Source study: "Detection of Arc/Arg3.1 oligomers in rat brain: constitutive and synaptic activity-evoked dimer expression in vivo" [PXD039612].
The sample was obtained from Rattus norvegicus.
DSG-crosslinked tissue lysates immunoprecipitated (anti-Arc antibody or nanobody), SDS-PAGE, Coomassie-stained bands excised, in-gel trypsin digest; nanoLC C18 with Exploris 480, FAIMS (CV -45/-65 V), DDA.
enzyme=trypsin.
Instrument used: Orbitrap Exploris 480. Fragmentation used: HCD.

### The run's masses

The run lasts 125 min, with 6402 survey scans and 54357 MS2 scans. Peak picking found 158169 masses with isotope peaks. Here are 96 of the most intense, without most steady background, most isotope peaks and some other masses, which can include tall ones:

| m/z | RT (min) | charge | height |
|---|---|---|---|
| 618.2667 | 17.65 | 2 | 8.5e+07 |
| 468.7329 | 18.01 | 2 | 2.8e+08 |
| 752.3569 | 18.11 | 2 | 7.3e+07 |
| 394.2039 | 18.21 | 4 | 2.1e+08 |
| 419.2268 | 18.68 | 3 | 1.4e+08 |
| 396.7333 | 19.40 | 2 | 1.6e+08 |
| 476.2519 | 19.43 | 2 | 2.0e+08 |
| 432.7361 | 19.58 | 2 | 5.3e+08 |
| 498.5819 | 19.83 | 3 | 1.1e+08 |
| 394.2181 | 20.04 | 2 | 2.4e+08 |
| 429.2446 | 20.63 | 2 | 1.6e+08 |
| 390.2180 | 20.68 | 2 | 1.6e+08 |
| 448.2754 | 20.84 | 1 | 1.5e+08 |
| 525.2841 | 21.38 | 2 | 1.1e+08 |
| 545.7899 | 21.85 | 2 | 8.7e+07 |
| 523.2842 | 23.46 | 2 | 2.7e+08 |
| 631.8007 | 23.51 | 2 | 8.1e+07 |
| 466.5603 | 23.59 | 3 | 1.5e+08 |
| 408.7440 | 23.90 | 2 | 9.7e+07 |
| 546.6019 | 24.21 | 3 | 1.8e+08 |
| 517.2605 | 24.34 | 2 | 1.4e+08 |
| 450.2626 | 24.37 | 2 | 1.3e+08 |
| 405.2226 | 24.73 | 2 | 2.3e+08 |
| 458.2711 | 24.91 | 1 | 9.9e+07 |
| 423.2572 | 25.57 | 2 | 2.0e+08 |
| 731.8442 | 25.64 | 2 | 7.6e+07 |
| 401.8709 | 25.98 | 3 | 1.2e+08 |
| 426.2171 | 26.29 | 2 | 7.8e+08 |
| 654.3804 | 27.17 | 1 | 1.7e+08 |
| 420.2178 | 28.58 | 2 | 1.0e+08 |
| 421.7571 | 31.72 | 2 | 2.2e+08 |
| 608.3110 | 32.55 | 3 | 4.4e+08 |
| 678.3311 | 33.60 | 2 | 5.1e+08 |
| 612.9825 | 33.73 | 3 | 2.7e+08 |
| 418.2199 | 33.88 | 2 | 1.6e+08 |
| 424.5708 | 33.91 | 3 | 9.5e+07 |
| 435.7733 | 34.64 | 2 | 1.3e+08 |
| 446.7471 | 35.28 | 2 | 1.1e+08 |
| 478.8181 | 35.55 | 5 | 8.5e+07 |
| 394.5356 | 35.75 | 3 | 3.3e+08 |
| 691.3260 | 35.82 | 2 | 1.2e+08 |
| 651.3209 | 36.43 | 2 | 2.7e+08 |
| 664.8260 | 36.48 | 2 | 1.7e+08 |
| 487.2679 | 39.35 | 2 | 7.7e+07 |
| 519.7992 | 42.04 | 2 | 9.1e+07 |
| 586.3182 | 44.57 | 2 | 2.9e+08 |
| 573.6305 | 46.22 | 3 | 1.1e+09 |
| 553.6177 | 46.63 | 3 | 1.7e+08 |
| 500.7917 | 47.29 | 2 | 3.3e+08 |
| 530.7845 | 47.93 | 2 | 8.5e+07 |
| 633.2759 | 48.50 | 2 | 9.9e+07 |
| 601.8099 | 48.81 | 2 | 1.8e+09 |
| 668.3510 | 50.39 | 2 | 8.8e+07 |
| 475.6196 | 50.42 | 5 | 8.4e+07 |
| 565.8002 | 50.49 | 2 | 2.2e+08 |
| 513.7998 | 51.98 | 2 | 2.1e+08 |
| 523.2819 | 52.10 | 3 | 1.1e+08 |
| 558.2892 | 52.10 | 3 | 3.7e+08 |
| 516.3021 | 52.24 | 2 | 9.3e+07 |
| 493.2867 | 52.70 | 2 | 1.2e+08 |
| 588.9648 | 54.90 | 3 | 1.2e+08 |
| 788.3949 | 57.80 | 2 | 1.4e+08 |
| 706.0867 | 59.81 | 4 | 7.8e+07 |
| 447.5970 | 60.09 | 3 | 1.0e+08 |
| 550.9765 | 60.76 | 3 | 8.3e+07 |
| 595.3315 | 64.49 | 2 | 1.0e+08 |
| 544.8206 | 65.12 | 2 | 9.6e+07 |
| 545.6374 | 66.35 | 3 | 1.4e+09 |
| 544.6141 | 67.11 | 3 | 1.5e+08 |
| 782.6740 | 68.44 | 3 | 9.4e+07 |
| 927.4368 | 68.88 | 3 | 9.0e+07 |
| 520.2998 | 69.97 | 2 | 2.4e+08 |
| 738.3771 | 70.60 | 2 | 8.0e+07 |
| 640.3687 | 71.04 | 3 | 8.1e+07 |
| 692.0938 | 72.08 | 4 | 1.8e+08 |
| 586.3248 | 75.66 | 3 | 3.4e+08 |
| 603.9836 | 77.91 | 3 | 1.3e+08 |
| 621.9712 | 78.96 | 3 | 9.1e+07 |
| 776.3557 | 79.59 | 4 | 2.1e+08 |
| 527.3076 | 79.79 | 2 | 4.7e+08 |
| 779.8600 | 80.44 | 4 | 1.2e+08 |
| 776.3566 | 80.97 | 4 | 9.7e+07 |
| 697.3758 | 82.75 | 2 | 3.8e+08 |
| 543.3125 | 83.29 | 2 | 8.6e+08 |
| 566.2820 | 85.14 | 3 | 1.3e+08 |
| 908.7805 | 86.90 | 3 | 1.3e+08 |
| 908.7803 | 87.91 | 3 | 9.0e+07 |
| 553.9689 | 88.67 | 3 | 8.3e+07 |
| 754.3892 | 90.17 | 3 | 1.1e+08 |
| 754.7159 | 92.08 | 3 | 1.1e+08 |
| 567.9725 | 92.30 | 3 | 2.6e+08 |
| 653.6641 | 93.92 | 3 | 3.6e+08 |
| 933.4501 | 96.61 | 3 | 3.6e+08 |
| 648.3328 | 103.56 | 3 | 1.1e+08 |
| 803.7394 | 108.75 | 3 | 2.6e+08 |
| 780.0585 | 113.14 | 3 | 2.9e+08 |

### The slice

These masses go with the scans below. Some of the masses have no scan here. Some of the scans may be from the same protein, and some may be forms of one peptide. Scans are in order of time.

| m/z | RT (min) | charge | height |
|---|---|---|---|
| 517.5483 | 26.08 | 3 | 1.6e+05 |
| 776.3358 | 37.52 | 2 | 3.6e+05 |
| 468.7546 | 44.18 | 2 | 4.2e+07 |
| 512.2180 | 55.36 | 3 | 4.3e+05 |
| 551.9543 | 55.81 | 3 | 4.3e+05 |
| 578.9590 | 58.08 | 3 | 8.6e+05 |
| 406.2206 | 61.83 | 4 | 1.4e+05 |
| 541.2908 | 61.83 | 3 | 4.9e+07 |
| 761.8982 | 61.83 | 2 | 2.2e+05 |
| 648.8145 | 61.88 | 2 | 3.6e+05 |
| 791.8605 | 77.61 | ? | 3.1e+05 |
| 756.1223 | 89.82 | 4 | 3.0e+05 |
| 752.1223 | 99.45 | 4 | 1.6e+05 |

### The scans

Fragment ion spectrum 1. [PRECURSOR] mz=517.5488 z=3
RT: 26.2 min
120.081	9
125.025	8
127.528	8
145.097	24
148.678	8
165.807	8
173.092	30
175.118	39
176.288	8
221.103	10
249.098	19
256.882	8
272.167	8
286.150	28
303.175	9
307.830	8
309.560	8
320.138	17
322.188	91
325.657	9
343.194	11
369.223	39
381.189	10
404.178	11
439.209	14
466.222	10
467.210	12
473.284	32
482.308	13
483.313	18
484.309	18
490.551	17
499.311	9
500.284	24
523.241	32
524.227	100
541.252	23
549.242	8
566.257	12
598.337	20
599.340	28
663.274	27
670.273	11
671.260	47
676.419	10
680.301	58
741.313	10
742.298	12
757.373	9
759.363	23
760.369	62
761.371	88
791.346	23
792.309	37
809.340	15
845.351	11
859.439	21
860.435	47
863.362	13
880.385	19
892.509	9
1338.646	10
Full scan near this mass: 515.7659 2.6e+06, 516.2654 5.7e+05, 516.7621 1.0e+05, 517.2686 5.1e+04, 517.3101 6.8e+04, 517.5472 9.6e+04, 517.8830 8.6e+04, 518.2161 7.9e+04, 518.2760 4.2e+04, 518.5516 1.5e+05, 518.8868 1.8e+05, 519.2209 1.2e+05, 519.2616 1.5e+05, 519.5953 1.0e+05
Putative peptide: (-17.03)-QHAFGM(+15.99)AENEDFR
Estimated probability: 0.99
Labelled peaks:
- immonium F, 120.08
- y1, 175.12
- a2, 221.10
- b2, 249.10
- b3, 320.14
- y2, 322.19
- a4, 439.21
- b4, 467.21
- b5, 524.23
- y4, 566.26
- y5-NH3, 663.27
- b6, 671.26
- y5, 680.30
- b7, 742.30
- y6-NH3, 792.31
- y6, 809.34
- y7-NH3, 863.36
- y7, 880.39

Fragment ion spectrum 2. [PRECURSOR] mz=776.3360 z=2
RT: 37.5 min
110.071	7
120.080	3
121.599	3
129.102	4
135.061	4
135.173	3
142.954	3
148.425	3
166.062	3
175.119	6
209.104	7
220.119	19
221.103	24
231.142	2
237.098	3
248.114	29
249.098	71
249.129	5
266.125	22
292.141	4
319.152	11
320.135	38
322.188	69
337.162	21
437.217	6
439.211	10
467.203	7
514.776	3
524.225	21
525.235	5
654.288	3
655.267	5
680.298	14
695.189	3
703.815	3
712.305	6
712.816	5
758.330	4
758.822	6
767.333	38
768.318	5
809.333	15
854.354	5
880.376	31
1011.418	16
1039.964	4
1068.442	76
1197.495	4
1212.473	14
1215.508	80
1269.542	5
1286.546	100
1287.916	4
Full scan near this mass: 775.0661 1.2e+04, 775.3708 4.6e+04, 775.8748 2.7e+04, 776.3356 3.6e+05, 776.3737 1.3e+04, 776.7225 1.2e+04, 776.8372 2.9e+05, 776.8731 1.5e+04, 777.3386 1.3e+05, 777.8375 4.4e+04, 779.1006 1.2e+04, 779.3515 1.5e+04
Relative to scan 1, the neutral mass is about 1.03 Da heavier. Shared peaks include that scan's y1, y2, y5 and y7.
Putative peptide: QHAFGMAENEDFR
Estimated probability: 0.99
Labelled peaks:
- immonium H, 110.07
- immonium F, 120.08
- y1, 175.12
- internal HA, 209.10
- b2-H2O, 248.11
- b2-NH3, 249.10
- b2, 266.13
- b3-H2O, 319.15
- b3-NH3, 320.14
- y2, 322.19
- b3, 337.16
- y3, 437.22
- b4-NH3, 467.20
- b5-NH3, 524.23
- b6-NH3, 655.27
- y5, 680.30
- y12 2+, 712.31
- p-H2O 2+, 767.33
- b8-H2O, 854.35
- y7, 880.38
- y8, 1011.42
- y9, 1068.44
- y10-H2O, 1197.50
- b11-H2O, 1212.47
- y10, 1215.51
- y11, 1286.55

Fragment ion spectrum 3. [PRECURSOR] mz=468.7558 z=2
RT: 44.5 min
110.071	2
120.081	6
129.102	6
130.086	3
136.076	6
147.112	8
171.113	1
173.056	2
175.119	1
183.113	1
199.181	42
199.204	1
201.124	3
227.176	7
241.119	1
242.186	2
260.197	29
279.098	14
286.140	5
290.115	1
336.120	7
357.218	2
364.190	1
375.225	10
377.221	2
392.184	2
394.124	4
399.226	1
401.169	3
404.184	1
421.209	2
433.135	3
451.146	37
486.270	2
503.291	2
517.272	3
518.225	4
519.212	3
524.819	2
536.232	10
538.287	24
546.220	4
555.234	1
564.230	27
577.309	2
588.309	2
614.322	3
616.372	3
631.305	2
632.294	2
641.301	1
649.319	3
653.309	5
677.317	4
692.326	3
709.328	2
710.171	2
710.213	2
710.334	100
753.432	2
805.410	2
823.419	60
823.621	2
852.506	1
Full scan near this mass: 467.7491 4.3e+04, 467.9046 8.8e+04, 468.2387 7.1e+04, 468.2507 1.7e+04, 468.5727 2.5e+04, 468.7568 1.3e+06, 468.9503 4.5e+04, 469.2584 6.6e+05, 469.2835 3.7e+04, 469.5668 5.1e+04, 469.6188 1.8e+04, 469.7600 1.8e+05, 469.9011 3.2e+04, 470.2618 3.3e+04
Putative peptide: ILGDYDIK
Estimated probability: 0.99
Labelled peaks:
- y1-H2O, 129.10
- y1-NH3, 130.09
- immonium Y, 136.08
- y1, 147.11
- internal LG, 171.11
- internal GD, 173.06
- a2, 199.18
- b2, 227.18
- y2-H2O, 242.19
- y2, 260.20
- internal DY, 279.10
- internal LGD, 286.14
- internal GDY, 336.12
- y3-H2O, 357.22
- y3, 375.23
- internal YDI, 392.18
- internal DYD, 394.12
- b4, 399.23
- internal GDYD, 451.15
- y4, 538.29
- a6, 649.32
- y5, 653.31
- b6, 677.32
- y6-H2O, 692.33
- y6, 710.33
- y7-H2O, 805.41
- y7, 823.42

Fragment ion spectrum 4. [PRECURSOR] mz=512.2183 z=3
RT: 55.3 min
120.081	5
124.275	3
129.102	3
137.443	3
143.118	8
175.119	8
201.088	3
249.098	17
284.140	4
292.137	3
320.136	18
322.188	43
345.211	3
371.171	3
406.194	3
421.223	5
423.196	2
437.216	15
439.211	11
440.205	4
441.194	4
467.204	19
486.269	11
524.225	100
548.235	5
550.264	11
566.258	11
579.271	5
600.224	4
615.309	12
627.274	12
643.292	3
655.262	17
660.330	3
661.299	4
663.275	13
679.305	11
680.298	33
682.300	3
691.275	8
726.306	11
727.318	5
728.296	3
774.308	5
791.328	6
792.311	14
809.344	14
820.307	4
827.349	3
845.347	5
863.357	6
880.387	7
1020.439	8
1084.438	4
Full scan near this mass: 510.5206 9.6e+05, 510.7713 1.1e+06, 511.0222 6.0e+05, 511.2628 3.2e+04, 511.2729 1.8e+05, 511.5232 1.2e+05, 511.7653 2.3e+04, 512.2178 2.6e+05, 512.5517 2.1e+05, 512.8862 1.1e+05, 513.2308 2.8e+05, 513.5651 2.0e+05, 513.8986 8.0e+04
Compared with scan 1, the neutral mass is about 15.99 Da lighter. Recurring here: scan 1's b4, b5, y1, y2, y4, y5, y6 and y7. Shifted by that mass: that scan's b6 to 655.26, b7 to 726.31.
Putative peptide: (-17.03)-QHAFGMAENEDFR
Estimated probability: 0.99
Labelled peaks:
- immonium F, 120.08
- y1, 175.12
- internal AE, 201.09
- b2, 249.10
- a3, 292.14
- b3, 320.14
- y2, 322.19
- y3, 437.22
- a4, 439.21
- b4, 467.20
- b5, 524.23
- y4, 566.26
- a6, 627.27
- b6, 655.26
- y5-NH3, 663.28
- y5, 680.30
- b7, 726.31
- y6-H2O, 791.33
- y6-NH3, 792.31
- y6, 809.34
- y7-NH3, 863.36
- y7, 880.39

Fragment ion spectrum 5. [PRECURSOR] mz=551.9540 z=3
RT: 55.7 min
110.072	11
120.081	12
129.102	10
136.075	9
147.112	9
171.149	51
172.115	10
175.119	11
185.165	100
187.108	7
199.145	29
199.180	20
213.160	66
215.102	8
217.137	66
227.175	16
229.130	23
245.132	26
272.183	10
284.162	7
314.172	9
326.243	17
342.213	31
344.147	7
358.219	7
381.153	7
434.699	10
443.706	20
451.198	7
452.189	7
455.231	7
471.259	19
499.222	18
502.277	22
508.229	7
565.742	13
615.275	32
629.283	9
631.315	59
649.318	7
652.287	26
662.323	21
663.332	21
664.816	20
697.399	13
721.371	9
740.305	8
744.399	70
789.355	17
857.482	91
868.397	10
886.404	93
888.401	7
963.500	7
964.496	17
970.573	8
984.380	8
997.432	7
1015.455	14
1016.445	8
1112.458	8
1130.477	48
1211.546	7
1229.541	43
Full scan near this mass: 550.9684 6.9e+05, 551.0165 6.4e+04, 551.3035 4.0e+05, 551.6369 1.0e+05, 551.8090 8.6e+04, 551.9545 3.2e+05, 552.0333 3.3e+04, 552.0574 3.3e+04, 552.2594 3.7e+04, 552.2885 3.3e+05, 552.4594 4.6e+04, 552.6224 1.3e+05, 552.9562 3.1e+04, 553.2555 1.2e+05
Putative peptide: VLLVVDEPHTDW(+31.99)AK
Estimated probability: 0.85
Labelled peaks:
- immonium H, 110.07
- y1-H2O, 129.10
- y1, 147.11
- internal VV-CO, 171.15
- a2, 185.17
- internal VD-CO, 187.11
- internal VV, 199.15
- internal LL-CO, 199.18
- b2, 213.16
- internal VD, 215.10
- internal LL, 227.18
- internal VVD, 314.17
- b3, 326.24
- internal VDE, 344.15
- y7-H2O 2+, 434.70
- y7 2+, 443.71
- y8-H2O 2+, 499.22
- y8 2+, 508.23
- y9 2+, 565.74
- y10 2+, 615.28
- y5, 652.29
- y11 2+, 664.82
- internal PHTDW(+31.99)A, 740.31
- y6, 789.36
- y7-H2O, 868.40
- y7, 886.40
- y8-H2O, 997.43
- y8, 1015.46
- y9-H2O, 1112.46
- y9, 1130.48
- y10-H2O, 1211.55
- y10, 1229.54

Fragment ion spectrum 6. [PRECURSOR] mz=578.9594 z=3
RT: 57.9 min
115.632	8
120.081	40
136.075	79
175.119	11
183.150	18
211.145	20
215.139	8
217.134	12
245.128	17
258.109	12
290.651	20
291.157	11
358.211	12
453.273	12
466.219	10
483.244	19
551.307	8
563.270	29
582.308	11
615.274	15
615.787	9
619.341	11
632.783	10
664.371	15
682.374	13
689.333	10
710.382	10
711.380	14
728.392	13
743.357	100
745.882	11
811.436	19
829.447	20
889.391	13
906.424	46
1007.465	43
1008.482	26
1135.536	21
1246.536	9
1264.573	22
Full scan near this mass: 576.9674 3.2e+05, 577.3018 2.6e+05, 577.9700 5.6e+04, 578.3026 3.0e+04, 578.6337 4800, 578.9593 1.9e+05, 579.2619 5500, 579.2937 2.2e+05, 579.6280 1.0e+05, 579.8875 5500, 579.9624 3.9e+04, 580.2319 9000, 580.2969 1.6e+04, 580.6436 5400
Putative peptide: FPLIEQTYYPNH(+57.02)R
Estimated probability: 0.75
Labelled peaks:
- immonium F, 120.08
- immonium Y, 136.08
- y1, 175.12
- internal PL-CO, 183.15
- internal PL, 211.15
- a2, 217.13
- b2, 245.13
- internal EQ, 258.11
- y4 2+, 290.65
- b3, 358.21
- internal PLIE, 453.27
- y3-NH3, 466.22
- y3, 483.24
- y4-NH3, 563.27
- y9 2+, 632.78
- internal PLIEQT, 682.37
- y10 2+, 689.33
- b6-H2O, 710.38
- b6-NH3, 711.38
- b6, 728.39
- y5, 743.36
- y11 2+, 745.88
- b7-H2O, 811.44
- b7, 829.45
- y6-NH3, 889.39
- y6, 906.42
- y7, 1007.47
- y8, 1135.54
- y9, 1264.57

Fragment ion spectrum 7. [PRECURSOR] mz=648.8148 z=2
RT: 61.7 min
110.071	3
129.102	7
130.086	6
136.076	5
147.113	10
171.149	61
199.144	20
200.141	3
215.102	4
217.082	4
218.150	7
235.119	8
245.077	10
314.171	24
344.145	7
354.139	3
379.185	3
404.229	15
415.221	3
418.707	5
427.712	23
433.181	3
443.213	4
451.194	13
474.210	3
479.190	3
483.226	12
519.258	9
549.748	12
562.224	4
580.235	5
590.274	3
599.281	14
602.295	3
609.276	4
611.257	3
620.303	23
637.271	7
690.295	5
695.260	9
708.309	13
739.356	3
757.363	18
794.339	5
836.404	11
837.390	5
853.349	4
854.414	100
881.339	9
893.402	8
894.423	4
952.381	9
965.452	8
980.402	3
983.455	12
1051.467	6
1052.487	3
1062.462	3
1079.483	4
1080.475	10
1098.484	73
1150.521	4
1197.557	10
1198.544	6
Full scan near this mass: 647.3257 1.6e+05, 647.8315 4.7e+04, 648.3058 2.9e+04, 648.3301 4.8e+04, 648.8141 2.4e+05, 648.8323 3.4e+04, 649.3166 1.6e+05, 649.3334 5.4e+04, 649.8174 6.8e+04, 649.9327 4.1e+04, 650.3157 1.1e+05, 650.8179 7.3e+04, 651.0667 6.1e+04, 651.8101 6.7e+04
Putative peptide: VVDEPHTDWAK
Estimated probability: 0.99
Labelled peaks:
- immonium H, 110.07
- y1-H2O, 129.10
- y1-NH3, 130.09
- y1, 147.11
- a2, 171.15
- b2, 199.14
- y2-H2O, 200.14
- internal VD, 215.10
- internal TD, 217.08
- y2, 218.15
- internal PH, 235.12
- internal DE, 245.08
- b3, 314.17
- internal VDE, 344.15
- internal HTD, 354.14
- y6 2+, 379.19
- y3, 404.23
- a4, 415.22
- y7-H2O 2+, 418.71
- y7 2+, 427.71
- b4, 443.21
- internal PHTD, 451.19
- internal DEPH, 479.19
- y8-H2O 2+, 483.23
- y4, 519.26
- y9 2+, 549.75
- y10-H2O 2+, 590.27
- y10 2+, 599.28
- y5-H2O, 602.30
- y5, 620.30
- internal PHTDW, 637.27
- internal PHTDWA, 708.31
- y6-H2O, 739.36
- y6, 757.36
- y7-H2O, 836.40
- y7-NH3, 837.39
- y7, 854.41
- b8, 893.40
- y8-H2O, 965.45
- y8, 983.46
- b9, 1079.48
- y9-H2O, 1080.48
- y9, 1098.48
- b10, 1150.52
- y10, 1197.56

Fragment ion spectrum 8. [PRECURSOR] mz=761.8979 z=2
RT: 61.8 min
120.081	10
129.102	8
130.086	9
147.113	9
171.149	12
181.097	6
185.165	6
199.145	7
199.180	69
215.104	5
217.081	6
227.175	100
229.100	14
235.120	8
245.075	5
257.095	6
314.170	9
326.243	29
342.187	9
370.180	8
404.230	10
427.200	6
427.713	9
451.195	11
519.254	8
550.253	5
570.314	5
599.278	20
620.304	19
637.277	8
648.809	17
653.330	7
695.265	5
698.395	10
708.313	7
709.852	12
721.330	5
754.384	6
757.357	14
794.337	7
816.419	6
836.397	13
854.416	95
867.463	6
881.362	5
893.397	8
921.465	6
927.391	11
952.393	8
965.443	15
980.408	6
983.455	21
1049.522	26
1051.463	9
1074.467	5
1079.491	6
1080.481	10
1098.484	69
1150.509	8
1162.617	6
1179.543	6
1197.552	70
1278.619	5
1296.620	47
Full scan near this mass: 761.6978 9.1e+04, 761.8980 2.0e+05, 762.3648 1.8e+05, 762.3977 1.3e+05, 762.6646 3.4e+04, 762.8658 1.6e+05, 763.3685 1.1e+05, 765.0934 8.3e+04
Relative to scan 7, this peptide measures about 226.17 Da heavier. Shared peaks include scan 7's y5, y6, y7, y7 2+, y8, y9, y10 and y10 2+.
Putative peptide: LLVVDEPHTDWAK
Estimated probability: 0.99
Labelled peaks:
- y1-H2O, 129.10
- y1-NH3, 130.09
- y1, 147.11
- internal VV-CO, 171.15
- internal VV, 199.15
- a2, 199.18
- internal VD, 215.10
- internal TD, 217.08
- b2, 227.18
- internal PH, 235.12
- internal DE, 245.08
- internal VVD, 314.17
- b3, 326.24
- y6-H2O 2+, 370.18
- y3, 404.23
- y7 2+, 427.71
- internal PHTD, 451.20
- y4, 519.25
- y10 2+, 599.28
- y5, 620.30
- y11 2+, 648.81
- b11 2+, 653.33
- internal PHTDWA, 708.31
- y6, 757.36
- y7-H2O, 836.40
- y7, 854.42
- y8-H2O, 965.44
- y8, 983.46
- y9-H2O, 1080.48
- y9, 1098.48
- y10-H2O, 1179.54
- y10, 1197.55
- y11-H2O, 1278.62
- y11, 1296.62

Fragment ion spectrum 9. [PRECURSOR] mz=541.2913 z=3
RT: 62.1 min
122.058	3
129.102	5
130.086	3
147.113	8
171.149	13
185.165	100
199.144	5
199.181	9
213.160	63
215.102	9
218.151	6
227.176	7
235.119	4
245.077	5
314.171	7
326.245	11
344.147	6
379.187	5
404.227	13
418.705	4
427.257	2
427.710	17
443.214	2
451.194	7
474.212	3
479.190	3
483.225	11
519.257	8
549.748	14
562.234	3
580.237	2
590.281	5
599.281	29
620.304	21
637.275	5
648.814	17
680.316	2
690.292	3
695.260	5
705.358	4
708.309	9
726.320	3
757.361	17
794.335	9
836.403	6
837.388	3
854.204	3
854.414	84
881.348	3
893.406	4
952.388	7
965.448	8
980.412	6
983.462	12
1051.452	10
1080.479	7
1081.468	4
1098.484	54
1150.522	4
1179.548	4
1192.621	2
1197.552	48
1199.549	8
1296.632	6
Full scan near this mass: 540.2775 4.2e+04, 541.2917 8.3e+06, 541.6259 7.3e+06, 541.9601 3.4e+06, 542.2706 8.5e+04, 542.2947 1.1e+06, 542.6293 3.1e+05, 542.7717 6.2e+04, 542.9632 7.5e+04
Relative to scan 5, this peptide measures about 31.99 Da lighter. Recurring here: scan 5's b2, b3 and y1. Moved by the same mass, divided by the ion's charge: that scan's y5 to 620.30, y6 to 757.36, y7 to 854.41, y7 2+ to 427.71, y8 to 983.46.
Putative peptide: VLLVVDEPHTDWAK
Estimated probability: 0.99
Labelled peaks:
- y1-H2O, 129.10
- y1-NH3, 130.09
- y1, 147.11
- internal VV-CO, 171.15
- a2, 185.17
- internal VV, 199.14
- internal LL-CO, 199.18
- b2, 213.16
- internal VD, 215.10
- y2, 218.15
- internal LL, 227.18
- internal PH, 235.12
- internal DE, 245.08
- internal VVD, 314.17
- b3, 326.25
- internal VDE, 344.15
- y6 2+, 379.19
- y3, 404.23
- y7-H2O 2+, 418.71
- internal LVVD, 427.26
- y7 2+, 427.71
- internal VVDE, 443.21
- internal PHTD, 451.19
- internal DEPH, 479.19
- y8-H2O 2+, 483.23
- y4, 519.26
- y9 2+, 549.75
- y10-H2O 2+, 590.28
- y10 2+, 599.28
- y5, 620.30
- internal PHTDW, 637.28
- y11 2+, 648.81
- y12 2+, 705.36
- internal PHTDWA, 708.31
- y6, 757.36
- y7-H2O, 836.40
- y7-NH3, 837.39
- y7, 854.41
- y8-H2O, 965.45
- y8, 983.46
- y9-H2O, 1080.48
- y9-NH3, 1081.47
- y9, 1098.48
- y10-H2O, 1179.55
- y10, 1197.55
- y11, 1296.63

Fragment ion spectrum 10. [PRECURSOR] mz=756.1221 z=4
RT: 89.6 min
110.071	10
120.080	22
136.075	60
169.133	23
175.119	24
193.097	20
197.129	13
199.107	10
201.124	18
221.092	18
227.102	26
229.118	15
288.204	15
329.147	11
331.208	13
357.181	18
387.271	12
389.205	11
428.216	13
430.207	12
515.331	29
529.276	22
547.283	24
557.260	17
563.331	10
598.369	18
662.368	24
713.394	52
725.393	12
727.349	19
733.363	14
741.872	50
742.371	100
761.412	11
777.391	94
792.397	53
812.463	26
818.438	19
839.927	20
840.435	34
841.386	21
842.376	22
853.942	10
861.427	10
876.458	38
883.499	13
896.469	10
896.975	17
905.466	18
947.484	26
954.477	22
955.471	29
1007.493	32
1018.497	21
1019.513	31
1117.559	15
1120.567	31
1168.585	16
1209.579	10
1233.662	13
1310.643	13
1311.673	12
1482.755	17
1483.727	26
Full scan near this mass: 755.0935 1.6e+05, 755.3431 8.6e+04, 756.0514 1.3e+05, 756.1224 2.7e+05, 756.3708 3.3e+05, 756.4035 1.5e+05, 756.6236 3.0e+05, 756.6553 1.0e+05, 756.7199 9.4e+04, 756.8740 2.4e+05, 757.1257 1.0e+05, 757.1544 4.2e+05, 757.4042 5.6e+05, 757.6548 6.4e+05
Putative peptide: VEQAEFSELNLVAHADGTYAVDM(+15.99)QVLR
Estimated probability: 0.90
Labelled peaks:
- immonium H, 110.07
- immonium F, 120.08
- immonium Y, 136.08
- y1, 175.12
- a2, 201.12
- b2, 229.12
- y2, 288.20
- internal EQA, 329.15
- b3, 357.18
- y3, 387.27
- y6 2+, 389.21
- b4, 428.22
- y4, 515.33
- b5, 557.26
- y5-CH4SO, 598.37
- y5, 662.37
- y6-CH4SO, 713.39
- y6, 777.39
- y7-CH4SO, 812.46
- y7, 876.46
- y8-CH4SO, 883.50
- y8, 947.48
Likely also present: HIADLAGNPEVILPVPAFNVINGGSHAGNK, charge 4, m/z 756.15; its peaks: y8 727.35, b8 792.40, y10 954.48, b10 1018.50, b11 1117.56, y15 1482.76

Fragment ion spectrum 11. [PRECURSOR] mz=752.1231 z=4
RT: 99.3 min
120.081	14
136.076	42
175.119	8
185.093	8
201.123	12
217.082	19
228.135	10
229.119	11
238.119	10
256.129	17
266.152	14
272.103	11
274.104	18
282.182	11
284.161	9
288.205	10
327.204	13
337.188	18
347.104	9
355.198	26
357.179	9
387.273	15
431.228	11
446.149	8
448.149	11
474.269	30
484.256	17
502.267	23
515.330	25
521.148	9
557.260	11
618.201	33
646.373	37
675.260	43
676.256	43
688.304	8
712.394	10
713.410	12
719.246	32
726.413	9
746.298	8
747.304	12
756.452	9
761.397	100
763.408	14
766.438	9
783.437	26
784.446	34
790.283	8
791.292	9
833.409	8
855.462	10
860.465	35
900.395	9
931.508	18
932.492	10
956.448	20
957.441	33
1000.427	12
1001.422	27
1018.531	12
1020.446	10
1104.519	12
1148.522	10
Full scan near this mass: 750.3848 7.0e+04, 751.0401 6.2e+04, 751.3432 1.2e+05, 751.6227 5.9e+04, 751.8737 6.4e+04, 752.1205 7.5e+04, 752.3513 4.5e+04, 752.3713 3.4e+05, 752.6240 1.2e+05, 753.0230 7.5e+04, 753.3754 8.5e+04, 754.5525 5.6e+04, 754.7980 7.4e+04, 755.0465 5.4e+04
Compared with scan 10, the neutral mass is about 16.00 Da lighter. Shared peaks include that scan's b2, b3, b5, y1, y2, y3 and y4. Moved by the same mass: scan 10's y5 to 646.37, y6 to 761.40, y7 to 860.47, y8 to 931.51.
Putative peptide: VEQAEFSELNLVAHADGTYAVDMQVLR
Estimated probability: 0.90
Labelled peaks:
- immonium F, 120.08
- immonium Y, 136.08
- y1, 175.12
- a2, 201.12
- b2, 229.12
- internal DGT, 274.10
- y2, 288.21
- internal NLV, 327.20
- b3, 357.18
- y3, 387.27
- y4, 515.33
- b5, 557.26
- y5, 646.37
- y6, 761.40
- y7, 860.47
- y8, 931.51
- b18 2+, 956.45

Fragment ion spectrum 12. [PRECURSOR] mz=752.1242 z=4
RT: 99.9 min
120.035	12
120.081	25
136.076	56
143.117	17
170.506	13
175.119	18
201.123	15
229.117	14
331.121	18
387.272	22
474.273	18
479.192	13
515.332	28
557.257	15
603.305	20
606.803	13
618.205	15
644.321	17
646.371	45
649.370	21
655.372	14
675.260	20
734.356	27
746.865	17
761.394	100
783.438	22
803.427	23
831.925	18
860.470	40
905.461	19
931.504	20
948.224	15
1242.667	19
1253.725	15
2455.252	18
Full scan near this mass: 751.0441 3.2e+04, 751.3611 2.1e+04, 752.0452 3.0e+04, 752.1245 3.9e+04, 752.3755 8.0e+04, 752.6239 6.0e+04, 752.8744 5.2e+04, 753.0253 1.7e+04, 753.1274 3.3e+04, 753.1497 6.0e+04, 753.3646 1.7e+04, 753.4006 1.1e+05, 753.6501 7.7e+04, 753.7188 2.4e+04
The same precursor as scan 11. Recurring here: that scan's b5, y1, y3, y4, y5, y6, y7 and y8.
Putative peptide: VEQAEFSELNLVAHADGTYAVDMQVLR
Estimated probability: 0.90
Labelled peaks:
- immonium F, 120.08
- immonium Y, 136.08
- y1, 175.12
- a2, 201.12
- b2, 229.12
- y3, 387.27
- y4, 515.33
- b5, 557.26
- y5, 646.37
- y6, 761.39
- y7, 860.47
- y8, 931.50

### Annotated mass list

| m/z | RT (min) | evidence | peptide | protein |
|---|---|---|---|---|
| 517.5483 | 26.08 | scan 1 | (-17.03)-QHAFGM(+15.99)AENEDFR | Syn2 |
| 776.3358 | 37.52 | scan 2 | QHAFGMAENEDFR | Syn2 |
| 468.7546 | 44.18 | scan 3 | ILGDYDIK | Syn2 |
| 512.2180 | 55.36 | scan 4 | (-17.03)-QHAFGMAENEDFR | Syn2 |
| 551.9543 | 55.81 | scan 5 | VLLVVDEPHTDW(+31.99)AK | Syn2 |
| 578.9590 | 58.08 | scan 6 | FPLIEQTYYPNH(+57.02)R (uncertain) | Syn2, if the peptide is right |
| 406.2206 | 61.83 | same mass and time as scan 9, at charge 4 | VLLVVDEPHTDWAK | Syn2 |
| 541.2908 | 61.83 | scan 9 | VLLVVDEPHTDWAK | Syn2 |
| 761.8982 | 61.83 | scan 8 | LLVVDEPHTDWAK | Syn2 |
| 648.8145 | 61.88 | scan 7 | VVDEPHTDWAK | Syn2 |
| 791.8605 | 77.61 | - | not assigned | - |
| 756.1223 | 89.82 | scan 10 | VEQAEFSELNLVAHADGTYAVDM(+15.99)QVLR | Syn2 |
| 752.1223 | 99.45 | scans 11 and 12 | VEQAEFSELNLVAHADGTYAVDMQVLR | Syn2 |

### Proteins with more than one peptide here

- Scans 1, 2, 3, 4, 5, 7, 8, 9, 10, 11 and 12: 6 peptides of Synapsin-2 (Syn2, Q63537). These scans cover residues 116-129, 136-170 and 188-200 of its 586 residues. Scan 6 may belong here too.